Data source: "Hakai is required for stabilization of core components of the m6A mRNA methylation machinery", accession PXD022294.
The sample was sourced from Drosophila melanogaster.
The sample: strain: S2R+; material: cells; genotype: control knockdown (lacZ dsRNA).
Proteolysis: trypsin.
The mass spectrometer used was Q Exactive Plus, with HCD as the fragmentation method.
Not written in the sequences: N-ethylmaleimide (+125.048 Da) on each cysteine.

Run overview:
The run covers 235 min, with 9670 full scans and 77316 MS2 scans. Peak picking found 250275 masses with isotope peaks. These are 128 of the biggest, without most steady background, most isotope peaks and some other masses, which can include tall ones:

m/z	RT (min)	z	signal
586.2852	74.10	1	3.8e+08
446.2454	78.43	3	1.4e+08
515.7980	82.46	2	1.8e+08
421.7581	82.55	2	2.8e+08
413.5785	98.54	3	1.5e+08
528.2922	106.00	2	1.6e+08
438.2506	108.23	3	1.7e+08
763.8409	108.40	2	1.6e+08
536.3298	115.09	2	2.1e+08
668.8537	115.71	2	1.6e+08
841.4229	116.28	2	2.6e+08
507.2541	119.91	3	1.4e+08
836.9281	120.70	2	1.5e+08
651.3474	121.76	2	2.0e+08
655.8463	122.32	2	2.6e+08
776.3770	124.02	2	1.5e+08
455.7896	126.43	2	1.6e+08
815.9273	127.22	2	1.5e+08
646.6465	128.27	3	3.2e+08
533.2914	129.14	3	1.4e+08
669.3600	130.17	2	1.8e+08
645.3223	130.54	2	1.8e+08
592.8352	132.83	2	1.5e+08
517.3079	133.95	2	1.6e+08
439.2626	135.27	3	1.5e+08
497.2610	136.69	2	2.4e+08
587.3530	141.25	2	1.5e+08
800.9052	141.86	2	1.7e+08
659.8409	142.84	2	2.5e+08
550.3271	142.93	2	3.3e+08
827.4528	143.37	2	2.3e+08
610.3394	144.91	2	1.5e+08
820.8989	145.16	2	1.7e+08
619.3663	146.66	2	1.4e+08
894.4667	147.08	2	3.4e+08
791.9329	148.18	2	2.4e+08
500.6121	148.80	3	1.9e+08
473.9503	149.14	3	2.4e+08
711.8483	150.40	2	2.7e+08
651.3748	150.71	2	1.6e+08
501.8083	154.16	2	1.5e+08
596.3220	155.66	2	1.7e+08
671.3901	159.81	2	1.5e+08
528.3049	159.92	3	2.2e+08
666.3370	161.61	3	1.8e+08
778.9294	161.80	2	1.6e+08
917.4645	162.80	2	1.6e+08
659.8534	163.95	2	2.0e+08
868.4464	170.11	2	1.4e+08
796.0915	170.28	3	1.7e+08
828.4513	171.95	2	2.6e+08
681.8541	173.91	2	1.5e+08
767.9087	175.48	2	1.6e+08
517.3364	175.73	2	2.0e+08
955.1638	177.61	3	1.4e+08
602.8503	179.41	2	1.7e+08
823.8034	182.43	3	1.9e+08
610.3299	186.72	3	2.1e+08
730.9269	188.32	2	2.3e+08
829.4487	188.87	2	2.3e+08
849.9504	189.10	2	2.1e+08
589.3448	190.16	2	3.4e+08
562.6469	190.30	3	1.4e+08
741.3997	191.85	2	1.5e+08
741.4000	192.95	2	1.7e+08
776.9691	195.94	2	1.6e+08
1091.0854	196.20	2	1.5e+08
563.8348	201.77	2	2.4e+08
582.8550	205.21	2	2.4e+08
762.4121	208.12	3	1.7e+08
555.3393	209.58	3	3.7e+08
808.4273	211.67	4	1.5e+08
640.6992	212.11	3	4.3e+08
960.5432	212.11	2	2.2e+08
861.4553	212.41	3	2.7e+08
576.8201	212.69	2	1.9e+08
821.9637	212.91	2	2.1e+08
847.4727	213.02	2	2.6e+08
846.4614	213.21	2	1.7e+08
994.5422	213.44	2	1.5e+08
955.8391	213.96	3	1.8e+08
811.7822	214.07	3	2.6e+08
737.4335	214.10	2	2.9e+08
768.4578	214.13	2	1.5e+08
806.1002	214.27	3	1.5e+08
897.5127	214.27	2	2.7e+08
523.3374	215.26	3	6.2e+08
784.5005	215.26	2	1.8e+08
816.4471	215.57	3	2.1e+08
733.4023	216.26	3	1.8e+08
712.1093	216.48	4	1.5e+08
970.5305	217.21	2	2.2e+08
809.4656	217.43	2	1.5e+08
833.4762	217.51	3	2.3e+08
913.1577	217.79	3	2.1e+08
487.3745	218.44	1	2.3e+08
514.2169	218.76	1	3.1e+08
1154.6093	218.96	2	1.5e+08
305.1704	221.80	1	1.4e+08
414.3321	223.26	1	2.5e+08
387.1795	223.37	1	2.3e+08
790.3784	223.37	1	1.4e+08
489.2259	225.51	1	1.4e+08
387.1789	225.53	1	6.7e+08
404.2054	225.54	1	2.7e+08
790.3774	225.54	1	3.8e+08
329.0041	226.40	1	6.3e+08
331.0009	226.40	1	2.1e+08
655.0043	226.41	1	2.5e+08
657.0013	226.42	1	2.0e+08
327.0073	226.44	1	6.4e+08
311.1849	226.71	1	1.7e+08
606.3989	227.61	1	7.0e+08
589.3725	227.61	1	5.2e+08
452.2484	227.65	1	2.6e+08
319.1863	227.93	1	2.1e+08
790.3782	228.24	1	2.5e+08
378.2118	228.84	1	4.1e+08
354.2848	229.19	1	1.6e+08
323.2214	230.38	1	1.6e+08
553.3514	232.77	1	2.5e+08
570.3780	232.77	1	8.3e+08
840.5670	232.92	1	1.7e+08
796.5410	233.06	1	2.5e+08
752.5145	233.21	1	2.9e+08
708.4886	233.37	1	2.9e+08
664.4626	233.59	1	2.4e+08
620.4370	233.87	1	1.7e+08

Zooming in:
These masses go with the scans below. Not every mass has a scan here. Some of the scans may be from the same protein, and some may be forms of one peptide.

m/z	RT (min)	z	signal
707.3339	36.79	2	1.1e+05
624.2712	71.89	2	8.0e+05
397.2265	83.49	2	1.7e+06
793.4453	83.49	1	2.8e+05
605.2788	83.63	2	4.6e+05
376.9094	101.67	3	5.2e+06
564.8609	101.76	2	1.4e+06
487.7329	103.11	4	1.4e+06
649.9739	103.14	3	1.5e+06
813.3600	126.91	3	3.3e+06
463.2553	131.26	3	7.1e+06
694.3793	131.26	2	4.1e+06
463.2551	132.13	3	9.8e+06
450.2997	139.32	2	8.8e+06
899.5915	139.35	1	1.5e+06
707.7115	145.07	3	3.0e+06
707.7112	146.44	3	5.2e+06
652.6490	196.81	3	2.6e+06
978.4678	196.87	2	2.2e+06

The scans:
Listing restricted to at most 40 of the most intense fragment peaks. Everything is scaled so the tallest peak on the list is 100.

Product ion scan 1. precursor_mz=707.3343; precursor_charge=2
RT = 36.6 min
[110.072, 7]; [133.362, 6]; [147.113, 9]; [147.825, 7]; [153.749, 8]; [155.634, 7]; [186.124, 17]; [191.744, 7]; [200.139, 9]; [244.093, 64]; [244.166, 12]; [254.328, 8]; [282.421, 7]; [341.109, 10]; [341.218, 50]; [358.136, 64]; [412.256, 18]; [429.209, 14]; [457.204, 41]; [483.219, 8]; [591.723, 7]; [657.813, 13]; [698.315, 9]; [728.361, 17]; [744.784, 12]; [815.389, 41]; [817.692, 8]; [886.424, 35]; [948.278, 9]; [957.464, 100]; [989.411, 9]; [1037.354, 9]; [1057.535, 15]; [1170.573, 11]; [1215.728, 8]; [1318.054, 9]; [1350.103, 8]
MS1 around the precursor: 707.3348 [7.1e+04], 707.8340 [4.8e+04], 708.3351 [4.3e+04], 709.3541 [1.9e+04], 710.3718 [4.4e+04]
Assignments: 147.113 is y1 +K, 244.166 is y2 +P, 341.218 is y3 +P, 412.256 is y4 +A, 728.361 is y8, 815.389 is y9 +S, 886.424 is y10 +A, 957.464 is y11 +A, 1170.573 is y13 +NV, 244.093 is b2 +DQ, 358.136 is b3 +N, 457.204 is b4 +V, 341.109 is b3-17, 429.209 is a4
Match: DQNVAASGGSDAPPK - secure, 99%

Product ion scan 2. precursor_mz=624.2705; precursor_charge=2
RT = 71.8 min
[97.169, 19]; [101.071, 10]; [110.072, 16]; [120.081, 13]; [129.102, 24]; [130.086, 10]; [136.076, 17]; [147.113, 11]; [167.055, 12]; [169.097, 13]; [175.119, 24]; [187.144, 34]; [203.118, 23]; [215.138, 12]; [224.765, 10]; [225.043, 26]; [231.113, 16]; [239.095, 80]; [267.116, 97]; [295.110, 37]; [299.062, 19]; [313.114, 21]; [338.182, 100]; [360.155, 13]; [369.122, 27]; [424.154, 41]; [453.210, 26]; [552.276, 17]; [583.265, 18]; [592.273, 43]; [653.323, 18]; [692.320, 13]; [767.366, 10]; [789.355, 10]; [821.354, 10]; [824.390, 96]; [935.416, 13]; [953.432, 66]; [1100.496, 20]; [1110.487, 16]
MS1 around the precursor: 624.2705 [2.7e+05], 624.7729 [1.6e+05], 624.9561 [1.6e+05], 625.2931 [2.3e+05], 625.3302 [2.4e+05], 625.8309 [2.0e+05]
Assignments: 175.119 is y1 +R, 338.182 is y2 +Y, 453.210 is y3 +D, 552.276 is y4 +V, 653.323 is y5 +T, 767.366 is y6 +N, 824.390 is y7 +G, 953.432 is y8 +E, 1100.496 is y9 +F, 295.110 is b2 +M[Oxidation]F, 424.154 is b3 +E, 935.416 is y8-18, 231.113 is b2-64, 360.155 is b3-64, 267.116 is a2, 592.273 is p-64(2+), 120.081 is immonium F, 136.076 is immonium Y
Match: M[Oxidation]FEGNTVDYR - secure, 99%

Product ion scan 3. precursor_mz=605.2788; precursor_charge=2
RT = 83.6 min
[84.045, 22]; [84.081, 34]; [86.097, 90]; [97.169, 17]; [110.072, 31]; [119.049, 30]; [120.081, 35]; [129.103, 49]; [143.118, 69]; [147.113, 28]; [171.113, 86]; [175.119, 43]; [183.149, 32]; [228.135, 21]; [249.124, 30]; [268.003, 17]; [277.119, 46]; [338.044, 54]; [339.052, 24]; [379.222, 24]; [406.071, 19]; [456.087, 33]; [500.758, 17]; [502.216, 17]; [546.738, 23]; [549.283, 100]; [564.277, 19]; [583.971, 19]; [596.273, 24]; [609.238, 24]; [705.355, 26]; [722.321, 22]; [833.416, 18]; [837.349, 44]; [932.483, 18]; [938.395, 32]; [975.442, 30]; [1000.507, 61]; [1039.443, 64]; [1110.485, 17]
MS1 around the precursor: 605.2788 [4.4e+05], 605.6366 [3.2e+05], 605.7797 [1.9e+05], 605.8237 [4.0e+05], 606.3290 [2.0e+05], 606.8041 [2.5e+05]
Assignments: 147.113 is y1 +K, 609.238 is y4 +CSM[Oxidation], 722.321 is y5 +L, 837.349 is y6 +D, 938.395 is y7 +T, 1039.443 is y8 +T, 1110.485 is y9 +A, 171.113 is b2 +VA, 129.103 is y1-18, 277.119 is y2-17, 975.442 is y8-64, 546.738 is y9-18(2+), 143.118 is a2, 596.273 is p-18(2+), 84.081 is immonium K-17, 86.097 is immonium L/I
Match: VATTDLCSM[Oxidation]K - secure, 99%

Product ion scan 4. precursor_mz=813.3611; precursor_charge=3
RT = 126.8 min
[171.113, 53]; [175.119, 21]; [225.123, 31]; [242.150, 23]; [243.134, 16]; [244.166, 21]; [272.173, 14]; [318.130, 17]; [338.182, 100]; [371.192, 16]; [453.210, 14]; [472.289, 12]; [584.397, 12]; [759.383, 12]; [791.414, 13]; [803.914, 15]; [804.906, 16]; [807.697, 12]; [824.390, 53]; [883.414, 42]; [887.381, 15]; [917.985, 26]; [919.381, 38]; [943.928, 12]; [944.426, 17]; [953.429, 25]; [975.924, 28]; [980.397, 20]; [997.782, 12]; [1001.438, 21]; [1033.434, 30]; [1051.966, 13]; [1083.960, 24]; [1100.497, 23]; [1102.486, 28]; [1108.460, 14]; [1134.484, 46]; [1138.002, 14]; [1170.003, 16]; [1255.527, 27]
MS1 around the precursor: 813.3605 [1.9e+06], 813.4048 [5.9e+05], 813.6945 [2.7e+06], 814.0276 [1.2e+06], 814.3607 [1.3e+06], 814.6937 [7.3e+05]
Relative to scan 2, the neutral mass is about 1190.54 Da heavier. The peaks in common include scan 2's y1, y2, y3, y7, y8 and y9.
Assignments: 175.119 is y1 +R, 338.182 is y2 +Y, 453.210 is y3 +D, 824.390 is y7, 953.429 is y8 +E, 1100.497 is y9 +F, 919.381 is y14(2+), 975.924 is y15(2+) +L, 1033.434 is y16(2+) +D, 1083.960 is y17(2+) +T, 1134.484 is y18(2+) +T, 1170.003 is y19(2+) +A, 171.113 is b2 +VA, 887.381 is y14-64(2+), 943.928 is y15-64(2+), 1001.438 is y16-64(2+), 1051.966 is y17-64(2+), 1102.486 is y18-64(2+), 1138.002 is y19-64(2+), 244.166 is a3, 318.130 is int. TTD, 944.426 is y15-64(2+) isotope
Match: VATTDLCSM[Oxidation]KM[Oxidation]FEGNTVDYR - secure, 99%

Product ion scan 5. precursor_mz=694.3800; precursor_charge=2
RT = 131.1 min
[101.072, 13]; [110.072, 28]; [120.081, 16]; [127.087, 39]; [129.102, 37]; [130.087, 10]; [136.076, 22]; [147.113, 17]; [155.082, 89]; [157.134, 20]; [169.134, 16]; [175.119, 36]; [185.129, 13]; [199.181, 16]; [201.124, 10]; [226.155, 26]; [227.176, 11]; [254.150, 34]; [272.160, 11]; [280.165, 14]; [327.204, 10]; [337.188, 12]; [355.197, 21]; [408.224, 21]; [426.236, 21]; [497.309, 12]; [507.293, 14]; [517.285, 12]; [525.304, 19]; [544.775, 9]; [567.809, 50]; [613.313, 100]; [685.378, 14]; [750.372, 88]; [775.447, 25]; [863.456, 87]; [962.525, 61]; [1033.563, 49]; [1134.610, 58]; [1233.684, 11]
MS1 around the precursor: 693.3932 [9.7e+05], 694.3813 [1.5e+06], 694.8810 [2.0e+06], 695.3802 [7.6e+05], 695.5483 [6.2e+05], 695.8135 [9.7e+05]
Assignments: 175.119 is y1 +R, 613.313 is y4 +PCL, 750.372 is y5 +H, 863.456 is y6 +L, 962.525 is y7 +V, 1033.563 is y8 +A, 517.285 is y8(2+), 1134.610 is y9 +T, 567.809 is y9(2+), 1233.684 is y10 +V, 155.082 is b2 +GP, 254.150 is b3 +V, 355.197 is b4 +T, 426.236 is b5 +A, 525.304 is b6 +V, 775.447 is b8 +LH, 337.188 is b4-18, 408.224 is b5-18, 507.293 is b6-18, 127.087 is a2, 226.155 is a3, 327.204 is a4, 497.309 is a6, 685.378 is p-18(2+), 201.124 is int. VT, 272.160 is int. VTA, 110.072 is immonium H
Match: GPVTAVLHPCLR - secure, 99%

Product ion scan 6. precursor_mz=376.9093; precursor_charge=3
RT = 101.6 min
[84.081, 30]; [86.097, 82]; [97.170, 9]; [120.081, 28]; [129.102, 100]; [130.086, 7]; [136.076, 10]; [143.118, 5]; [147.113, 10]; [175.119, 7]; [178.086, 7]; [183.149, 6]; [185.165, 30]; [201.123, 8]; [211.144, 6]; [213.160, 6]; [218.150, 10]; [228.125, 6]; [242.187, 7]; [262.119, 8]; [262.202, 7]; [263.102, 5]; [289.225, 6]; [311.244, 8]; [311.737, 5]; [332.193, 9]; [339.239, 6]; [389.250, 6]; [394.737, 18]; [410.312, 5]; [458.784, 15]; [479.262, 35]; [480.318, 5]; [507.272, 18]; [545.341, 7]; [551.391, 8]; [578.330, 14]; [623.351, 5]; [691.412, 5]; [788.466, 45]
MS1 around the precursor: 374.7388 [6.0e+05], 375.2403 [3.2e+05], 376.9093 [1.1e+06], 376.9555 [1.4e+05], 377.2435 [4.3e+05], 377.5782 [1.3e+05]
Assignments: 147.113 is y1 +K, 218.150 is y2 +A, 332.193 is y3 +N, 479.262 is y4 +F, 578.330 is y5 +V, 691.412 is y6 +L, 788.466 is y7 +P, 394.737 is y7(2+), 458.784 is y8(2+) +K, 213.160 is b2 +VI, 551.391 is b5 +KPL, 129.102 is y1-18, 130.086 is y1-17, 201.123 is y2-17, 211.144 is b4-17(2+), 185.165 is a2, 242.187 is int. IK, 262.119 is int. FN, 339.239 is int. IKP, 84.081 is immonium K-17, 86.097 is immonium L/I, 120.081 is immonium F
Match: VIKPLVFNAK - secure, 99%

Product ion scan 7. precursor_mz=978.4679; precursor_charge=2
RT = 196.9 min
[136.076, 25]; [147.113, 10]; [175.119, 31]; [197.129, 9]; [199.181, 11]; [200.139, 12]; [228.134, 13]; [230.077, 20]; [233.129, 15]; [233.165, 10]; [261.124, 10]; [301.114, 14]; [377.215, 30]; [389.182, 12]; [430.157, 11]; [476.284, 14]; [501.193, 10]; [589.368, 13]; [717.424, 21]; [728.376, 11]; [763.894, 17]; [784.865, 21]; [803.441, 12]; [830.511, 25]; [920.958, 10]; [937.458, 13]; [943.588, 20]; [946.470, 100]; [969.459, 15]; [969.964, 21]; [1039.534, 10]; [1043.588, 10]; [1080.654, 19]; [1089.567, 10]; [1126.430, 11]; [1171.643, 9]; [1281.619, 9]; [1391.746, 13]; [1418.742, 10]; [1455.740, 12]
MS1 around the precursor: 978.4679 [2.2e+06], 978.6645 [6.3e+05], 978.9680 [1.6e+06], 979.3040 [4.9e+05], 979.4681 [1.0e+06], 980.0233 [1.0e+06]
Assignments: 175.119 is y1 +R, 377.215 is y3 +TT, 476.284 is y4 +V, 589.368 is y5 +L, 717.424 is y6 +Q, 830.511 is y7 +L, 943.588 is y8 +L, 1080.654 is y9 +H, 1455.740 is y11 +CM[Oxidation], 728.376 is y11(2+), 763.894 is y12(2+) +A, 920.958 is y15(2+) +NAE, 230.077 is b2 +DN, 301.114 is b3 +A, 430.157 is b4 +E, 501.193 is b5 +A, 1126.430 is b9, 1391.746 is y11-64, 946.470 is p-64(2+), 969.459 is p-18(2+), 969.964 is p-17(2+)
Match: DNAEACM[Oxidation]HLLQLVTTR - secure, 99%

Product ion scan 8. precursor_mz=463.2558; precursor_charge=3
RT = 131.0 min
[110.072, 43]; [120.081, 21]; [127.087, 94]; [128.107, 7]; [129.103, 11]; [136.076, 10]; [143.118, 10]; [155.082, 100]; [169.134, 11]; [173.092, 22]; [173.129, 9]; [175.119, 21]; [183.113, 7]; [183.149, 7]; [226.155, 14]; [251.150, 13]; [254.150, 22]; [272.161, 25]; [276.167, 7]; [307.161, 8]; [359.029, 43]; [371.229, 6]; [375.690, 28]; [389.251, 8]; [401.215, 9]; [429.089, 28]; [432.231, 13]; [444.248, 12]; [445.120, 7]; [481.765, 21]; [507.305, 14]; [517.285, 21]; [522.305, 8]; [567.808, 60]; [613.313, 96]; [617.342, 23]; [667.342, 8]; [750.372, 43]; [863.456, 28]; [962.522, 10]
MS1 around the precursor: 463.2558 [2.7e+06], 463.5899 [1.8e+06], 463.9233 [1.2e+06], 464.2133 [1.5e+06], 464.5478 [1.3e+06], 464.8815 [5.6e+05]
Same neutral mass as scan 5, in a different charge state and at about the same time. Shared peaks include that scan's b3, y1, y4, y5, y6, y7, y8(2+) and y9(2+).
Assignments: 175.119 is y1 +R, 613.313 is y4 +PCL, 307.161 is y4(2+), 750.372 is y5 +H, 375.690 is y5(2+), 863.456 is y6 +L, 432.231 is y6(2+), 962.522 is y7 +V, 481.765 is y7(2+), 517.285 is y8(2+) +A, 567.808 is y9(2+) +T, 617.342 is y10(2+) +V, 444.248 is y11(3+) +P, 155.082 is b2 +GP, 254.150 is b3 +V, 127.087 is a2, 226.155 is a3, 173.092 is int. TA, 251.150 is int. LH, 272.161 is int. VTA, 371.229 is int. VTAV, 110.072 is immonium H
Match: GPVTAVLHPCLR - secure, 99%

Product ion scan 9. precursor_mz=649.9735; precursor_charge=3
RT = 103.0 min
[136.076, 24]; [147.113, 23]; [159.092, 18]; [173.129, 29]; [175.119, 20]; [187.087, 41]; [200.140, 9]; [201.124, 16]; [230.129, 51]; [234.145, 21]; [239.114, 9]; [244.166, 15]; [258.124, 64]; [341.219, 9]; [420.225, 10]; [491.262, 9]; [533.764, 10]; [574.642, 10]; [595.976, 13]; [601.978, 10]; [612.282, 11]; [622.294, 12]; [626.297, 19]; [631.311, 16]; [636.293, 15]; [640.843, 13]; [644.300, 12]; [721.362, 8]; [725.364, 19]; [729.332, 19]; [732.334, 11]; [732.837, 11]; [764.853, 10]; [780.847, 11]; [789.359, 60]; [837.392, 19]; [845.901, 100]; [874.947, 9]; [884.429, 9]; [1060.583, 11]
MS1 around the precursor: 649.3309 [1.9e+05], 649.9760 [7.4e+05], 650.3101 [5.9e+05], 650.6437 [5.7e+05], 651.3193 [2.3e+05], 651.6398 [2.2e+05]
Assignments: 147.113 is y1 +K, 234.145 is y2 +S, 420.225 is y3 +W, 491.262 is y4 +A, 725.364 is y6 +YA, 631.311 is y10(2+), 732.334 is y12(2+) +SD, 789.359 is y13(2+) +N, 845.901 is y14(2+) +L, 626.297 is y15(3+) +W, 258.124 is b2 +AW, 612.282 is b10(2+), 729.332 is b12(2+) +YA, 764.853 is b13(2+) +A, 780.847 is y13-17(2+), 230.129 is a2, 644.300 is p-17(3+), 136.076 is immonium Y, 159.092 is immonium W, 732.837 is y12(2+) isotope
Match: AWLNSDRNHEYAAWSK - secure, 99%

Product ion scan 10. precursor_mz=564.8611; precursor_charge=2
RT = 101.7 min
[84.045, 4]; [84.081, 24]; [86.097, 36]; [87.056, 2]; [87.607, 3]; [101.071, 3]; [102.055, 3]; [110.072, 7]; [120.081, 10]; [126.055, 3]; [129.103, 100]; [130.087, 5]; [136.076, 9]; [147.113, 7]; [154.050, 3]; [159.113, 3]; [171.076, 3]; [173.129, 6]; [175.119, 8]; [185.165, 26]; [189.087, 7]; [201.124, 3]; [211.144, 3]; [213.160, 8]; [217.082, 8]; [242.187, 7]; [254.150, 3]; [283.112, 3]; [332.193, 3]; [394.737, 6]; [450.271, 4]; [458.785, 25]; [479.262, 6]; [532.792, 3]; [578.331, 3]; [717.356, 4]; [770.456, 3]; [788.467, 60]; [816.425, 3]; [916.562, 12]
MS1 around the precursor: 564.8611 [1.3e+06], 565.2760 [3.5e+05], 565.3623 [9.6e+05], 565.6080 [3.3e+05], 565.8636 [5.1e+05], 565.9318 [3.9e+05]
Same neutral mass as scan 6, in a different charge state and at about the same time. The peaks in common include scan 6's b2, y1, y3, y4, y5, y7, y7(2+) and y8(2+).
Assignments: 147.113 is y1 +K, 332.193 is y3 +NA, 479.262 is y4 +F, 578.331 is y5 +V, 788.467 is y7 +PL, 394.737 is y7(2+), 916.562 is y8 +K, 458.785 is y8(2+), 213.160 is b2 +VI, 129.103 is y1-18, 130.087 is y1-17, 201.124 is y2-17, 450.271 is y8-17(2+), 185.165 is a2, 211.144 is int. PL, 242.187 is int. IK, 84.081 is immonium K-17, 86.097 is immonium L/I, 87.056 is immonium N, 120.081 is immonium F
Match: VIKPLVFNAK - secure, 99%

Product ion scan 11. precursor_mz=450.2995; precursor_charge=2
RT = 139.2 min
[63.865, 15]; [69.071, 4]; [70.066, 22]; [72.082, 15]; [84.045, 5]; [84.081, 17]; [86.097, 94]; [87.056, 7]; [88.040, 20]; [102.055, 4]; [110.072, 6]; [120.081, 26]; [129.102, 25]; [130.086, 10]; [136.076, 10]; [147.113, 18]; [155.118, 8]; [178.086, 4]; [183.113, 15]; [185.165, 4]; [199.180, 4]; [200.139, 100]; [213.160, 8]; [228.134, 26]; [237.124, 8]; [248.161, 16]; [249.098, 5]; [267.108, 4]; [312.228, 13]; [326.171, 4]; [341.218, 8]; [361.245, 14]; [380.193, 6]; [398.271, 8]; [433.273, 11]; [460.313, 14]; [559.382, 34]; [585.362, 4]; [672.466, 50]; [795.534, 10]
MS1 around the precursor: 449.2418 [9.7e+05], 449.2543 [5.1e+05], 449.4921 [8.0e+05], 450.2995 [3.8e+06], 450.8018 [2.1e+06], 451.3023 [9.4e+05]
Assignments: 147.113 is y1 +K, 248.161 is y2 +T, 361.245 is y3 +L, 460.313 is y4 +V, 559.382 is y5 +V, 672.466 is y6 +L, 228.134 is b2 +NL, 341.218 is b3 +L, 129.102 is y1-18, 130.086 is y1-17, 87.056 is a1, 200.139 is a2, 185.165 is int. LV-28, 213.160 is int. LV, 312.228 is int. LVV, 72.082 is immonium V, 84.081 is immonium K-17, 86.097 is immonium L/I
Match: NLLVVLTK - secure, 99%

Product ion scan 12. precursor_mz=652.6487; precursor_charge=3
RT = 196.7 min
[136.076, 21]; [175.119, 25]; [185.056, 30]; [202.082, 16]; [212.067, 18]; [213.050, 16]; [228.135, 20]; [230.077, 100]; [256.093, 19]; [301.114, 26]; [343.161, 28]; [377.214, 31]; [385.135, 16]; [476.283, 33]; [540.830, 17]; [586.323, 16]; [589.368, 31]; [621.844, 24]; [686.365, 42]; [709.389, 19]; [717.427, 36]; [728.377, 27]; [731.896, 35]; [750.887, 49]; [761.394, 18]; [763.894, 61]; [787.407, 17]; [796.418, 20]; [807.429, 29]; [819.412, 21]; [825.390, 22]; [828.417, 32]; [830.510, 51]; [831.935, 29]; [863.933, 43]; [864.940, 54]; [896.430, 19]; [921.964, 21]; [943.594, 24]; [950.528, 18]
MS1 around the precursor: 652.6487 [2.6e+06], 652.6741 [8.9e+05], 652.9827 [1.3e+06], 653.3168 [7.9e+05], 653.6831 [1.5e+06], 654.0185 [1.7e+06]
The same neutral mass as scan 7, at another charge and at about the same time. Shared peaks include that scan's y3, y4, y5, y6, y7, y8, y11(2+) and y12(2+).
Assignments: 175.119 is y1 +R, 377.214 is y3 +TT, 476.283 is y4 +V, 589.368 is y5 +L, 717.427 is y6 +Q, 830.510 is y7 +L, 943.594 is y8 +L, 540.830 is y9(2+) +H, 728.377 is y11(2+) +CM[Oxidation], 763.894 is y12(2+) +A, 828.417 is y13(2+) +E, 863.933 is y14(2+) +A, 230.077 is b2 +DN, 301.114 is b3 +A, 731.896 is y12-64(2+), 796.418 is y13-64(2+), 819.412 is y13-18(2+), 831.935 is y14-64(2+), 212.067 is b2-18, 213.050 is b2-17, 202.082 is a2
Match: DNAEACM[Oxidation]HLLQLVTTR - secure, 99%

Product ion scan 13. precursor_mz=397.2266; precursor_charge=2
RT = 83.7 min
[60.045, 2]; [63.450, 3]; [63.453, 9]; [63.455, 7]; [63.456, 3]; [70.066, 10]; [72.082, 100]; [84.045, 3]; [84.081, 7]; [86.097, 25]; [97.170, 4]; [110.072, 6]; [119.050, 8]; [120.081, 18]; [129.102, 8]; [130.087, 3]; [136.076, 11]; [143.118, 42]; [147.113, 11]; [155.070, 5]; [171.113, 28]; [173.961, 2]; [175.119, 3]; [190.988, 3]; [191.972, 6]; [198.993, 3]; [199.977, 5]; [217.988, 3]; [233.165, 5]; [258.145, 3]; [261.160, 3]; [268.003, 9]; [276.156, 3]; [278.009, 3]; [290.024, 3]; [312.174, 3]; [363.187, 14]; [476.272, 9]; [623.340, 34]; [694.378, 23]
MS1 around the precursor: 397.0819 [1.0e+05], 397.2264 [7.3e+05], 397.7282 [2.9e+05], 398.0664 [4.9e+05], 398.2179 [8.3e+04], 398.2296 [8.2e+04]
Assignments: 147.113 is y1 +K, 276.156 is y2 +E, 363.187 is y3 +S, 476.272 is y4 +L, 623.340 is y5 +F, 312.174 is y5(2+), 694.378 is y6 +A, 171.113 is b2 +VA, 129.102 is y1-18, 130.087 is y1-17, 258.145 is y2-18, 143.118 is a2, 233.165 is int. FL-28, 261.160 is int. FL, 60.045 is immonium S, 72.082 is immonium V, 84.045 is immonium E-18, 84.081 is immonium K-17, 86.097 is immonium L/I, 120.081 is immonium F
Match: VAFLSEK - secure, 99%

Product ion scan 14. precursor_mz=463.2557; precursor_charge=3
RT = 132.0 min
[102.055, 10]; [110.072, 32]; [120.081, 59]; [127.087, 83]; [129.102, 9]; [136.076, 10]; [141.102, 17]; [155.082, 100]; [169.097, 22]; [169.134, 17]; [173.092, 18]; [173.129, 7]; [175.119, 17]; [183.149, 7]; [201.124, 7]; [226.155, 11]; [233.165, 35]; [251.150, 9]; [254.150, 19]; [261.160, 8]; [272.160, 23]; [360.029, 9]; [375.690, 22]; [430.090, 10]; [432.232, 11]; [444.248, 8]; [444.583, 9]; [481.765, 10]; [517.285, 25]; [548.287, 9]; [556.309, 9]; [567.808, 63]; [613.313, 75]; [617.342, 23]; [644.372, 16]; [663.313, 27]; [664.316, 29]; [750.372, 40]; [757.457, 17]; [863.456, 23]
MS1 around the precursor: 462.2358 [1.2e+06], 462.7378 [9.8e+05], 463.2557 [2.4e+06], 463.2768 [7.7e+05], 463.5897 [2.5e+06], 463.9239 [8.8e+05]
Same neutral mass as scan 5, in a different charge state. Recurring here: that scan's b2, b3, y1, y4, y5, y6, y8(2+) and y9(2+).
Assignments: 175.119 is y1 +R, 613.313 is y4 +PCL, 750.372 is y5 +H, 375.690 is y5(2+), 863.456 is y6 +L, 432.232 is y6(2+), 481.765 is y7(2+) +V, 517.285 is y8(2+) +A, 567.808 is y9(2+) +T, 617.342 is y10(2+) +V, 444.248 is y11(3+) +P, 155.082 is b2 +GP, 254.150 is b3 +V, 127.087 is a2, 226.155 is a3, 173.092 is int. TA, 173.129 is int. VT-28, 201.124 is int. VT, 251.150 is int. LH, 272.160 is int. VTA, 110.072 is immonium H, 444.583 is y11(3+) isotope
Match: GPVTAVLHPCLR - secure, 99%

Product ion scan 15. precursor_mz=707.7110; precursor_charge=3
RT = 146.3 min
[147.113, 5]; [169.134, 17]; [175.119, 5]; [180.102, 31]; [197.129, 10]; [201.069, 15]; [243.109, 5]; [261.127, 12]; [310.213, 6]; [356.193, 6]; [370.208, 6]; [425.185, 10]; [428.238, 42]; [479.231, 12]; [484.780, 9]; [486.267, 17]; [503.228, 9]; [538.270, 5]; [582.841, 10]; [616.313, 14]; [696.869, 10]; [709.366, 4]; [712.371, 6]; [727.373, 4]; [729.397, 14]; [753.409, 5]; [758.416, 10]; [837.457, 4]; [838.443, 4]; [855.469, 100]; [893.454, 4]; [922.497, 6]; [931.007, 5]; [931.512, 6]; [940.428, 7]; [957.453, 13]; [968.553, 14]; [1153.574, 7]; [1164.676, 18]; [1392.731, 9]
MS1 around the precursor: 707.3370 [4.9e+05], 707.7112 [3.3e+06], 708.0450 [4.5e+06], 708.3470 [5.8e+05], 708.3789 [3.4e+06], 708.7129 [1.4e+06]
Assignments: 147.113 is y1 +K, 486.267 is y4 +PNQ, 758.416 is y7 +GSK, 855.469 is y8 +P, 428.238 is y8(2+), 968.553 is y9 +L, 484.780 is y9(2+), 1164.676 is y11 +PV, 582.841 is y11(2+), 1392.731 is y12 +C, 696.869 is y12(2+), 753.409 is y13(2+) +I, 931.007 is y16(2+) +QNL, 261.127 is b2 +IM[Oxidation], 503.228 is b4 +QN, 616.313 is b5 +L, 729.397 is b6 +I, 957.453 is b7 +C, 1153.574 is b9 +PV, 837.457 is y8-18, 838.443 is y8-17, 922.497 is y16-17(2+), 197.129 is b2-64, 712.371 is b6-17, 893.454 is b7-64, 940.428 is b7-17, 243.109 is int. QN, 310.213 is int. PVL, 356.193 is int. QNL, 370.208 is int. PGSK, 425.185 is int. CPV, 538.270 is int. ICPV, 931.512 is y16(2+) isotope
Match: IM[Oxidation]QNLICPVLPGSKPNQK - secure, 99%

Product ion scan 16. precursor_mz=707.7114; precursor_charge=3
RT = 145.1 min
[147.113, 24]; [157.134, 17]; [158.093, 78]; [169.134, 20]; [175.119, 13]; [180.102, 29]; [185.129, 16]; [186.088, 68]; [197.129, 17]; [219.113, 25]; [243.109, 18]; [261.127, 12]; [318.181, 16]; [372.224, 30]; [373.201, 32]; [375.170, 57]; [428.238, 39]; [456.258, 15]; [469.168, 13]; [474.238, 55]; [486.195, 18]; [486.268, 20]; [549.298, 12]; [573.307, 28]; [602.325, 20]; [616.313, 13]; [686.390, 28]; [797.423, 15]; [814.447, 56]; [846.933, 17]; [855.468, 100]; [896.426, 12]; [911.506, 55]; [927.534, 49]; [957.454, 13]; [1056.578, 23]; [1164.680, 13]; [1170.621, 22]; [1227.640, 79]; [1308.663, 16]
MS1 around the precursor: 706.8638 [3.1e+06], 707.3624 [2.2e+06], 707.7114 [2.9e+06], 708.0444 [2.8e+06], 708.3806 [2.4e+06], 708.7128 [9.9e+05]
The same precursor as scan 15. Shared peaks include that scan's b2, b5, b7, y1, y4, y8, y8(2+) and y11.
Assignments: 147.113 is y1 +K, 486.268 is y4 +PNQ, 855.468 is y8, 428.238 is y8(2+), 1164.680 is y11 +PVL, 261.127 is b2 +IM[Oxidation], 616.313 is b5 +QNL, 957.454 is b7 +IC, 197.129 is b2-64
Match: IM[Oxidation]QNLICPVLPGSKPNQK - probable, 90%

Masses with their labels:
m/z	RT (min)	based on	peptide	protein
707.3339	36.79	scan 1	DQNVAASGGSDAPPK	poe
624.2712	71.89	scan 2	M[Oxidation]FEGNTVDYR	poe
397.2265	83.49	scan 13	VAFLSEK	poe
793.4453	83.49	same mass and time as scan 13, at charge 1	VAFLSEK	poe
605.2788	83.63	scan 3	VATTDLCSM[Oxidation]K	poe
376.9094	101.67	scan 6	VIKPLVFNAK	poe
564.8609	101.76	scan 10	VIKPLVFNAK	poe
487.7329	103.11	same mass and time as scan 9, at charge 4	AWLNSDRNHEYAAWSK	poe
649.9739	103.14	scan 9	AWLNSDRNHEYAAWSK	poe
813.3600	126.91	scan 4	VATTDLCSM[Oxidation]KM[Oxidation]FEGNTVDYR	poe
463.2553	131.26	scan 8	GPVTAVLHPCLR	poe
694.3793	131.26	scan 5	GPVTAVLHPCLR	poe
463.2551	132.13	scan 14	GPVTAVLHPCLR	poe
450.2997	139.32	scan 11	NLLVVLTK	poe
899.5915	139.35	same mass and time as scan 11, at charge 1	NLLVVLTK	poe
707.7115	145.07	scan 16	IM[Oxidation]QNLICPVLPGSKPNQK	poe
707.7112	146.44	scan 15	IM[Oxidation]QNLICPVLPGSKPNQK	poe
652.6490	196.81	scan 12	DNAEACM[Oxidation]HLLQLVTTR	poe
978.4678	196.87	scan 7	DNAEACM[Oxidation]HLLQLVTTR	poe

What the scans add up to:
- Scans 1, 2, 3, 4, 5, 6, 7, 8, 9, 10, 11, 12, 13, 14, 15 and 16: 11 peptides of Protein purity of essence (poe, Q9VLT5). These scans cover residues 4043-4066, 4122-4187, 4202-4216, 4223-4229 and 4244-4253 of its 5322 residues.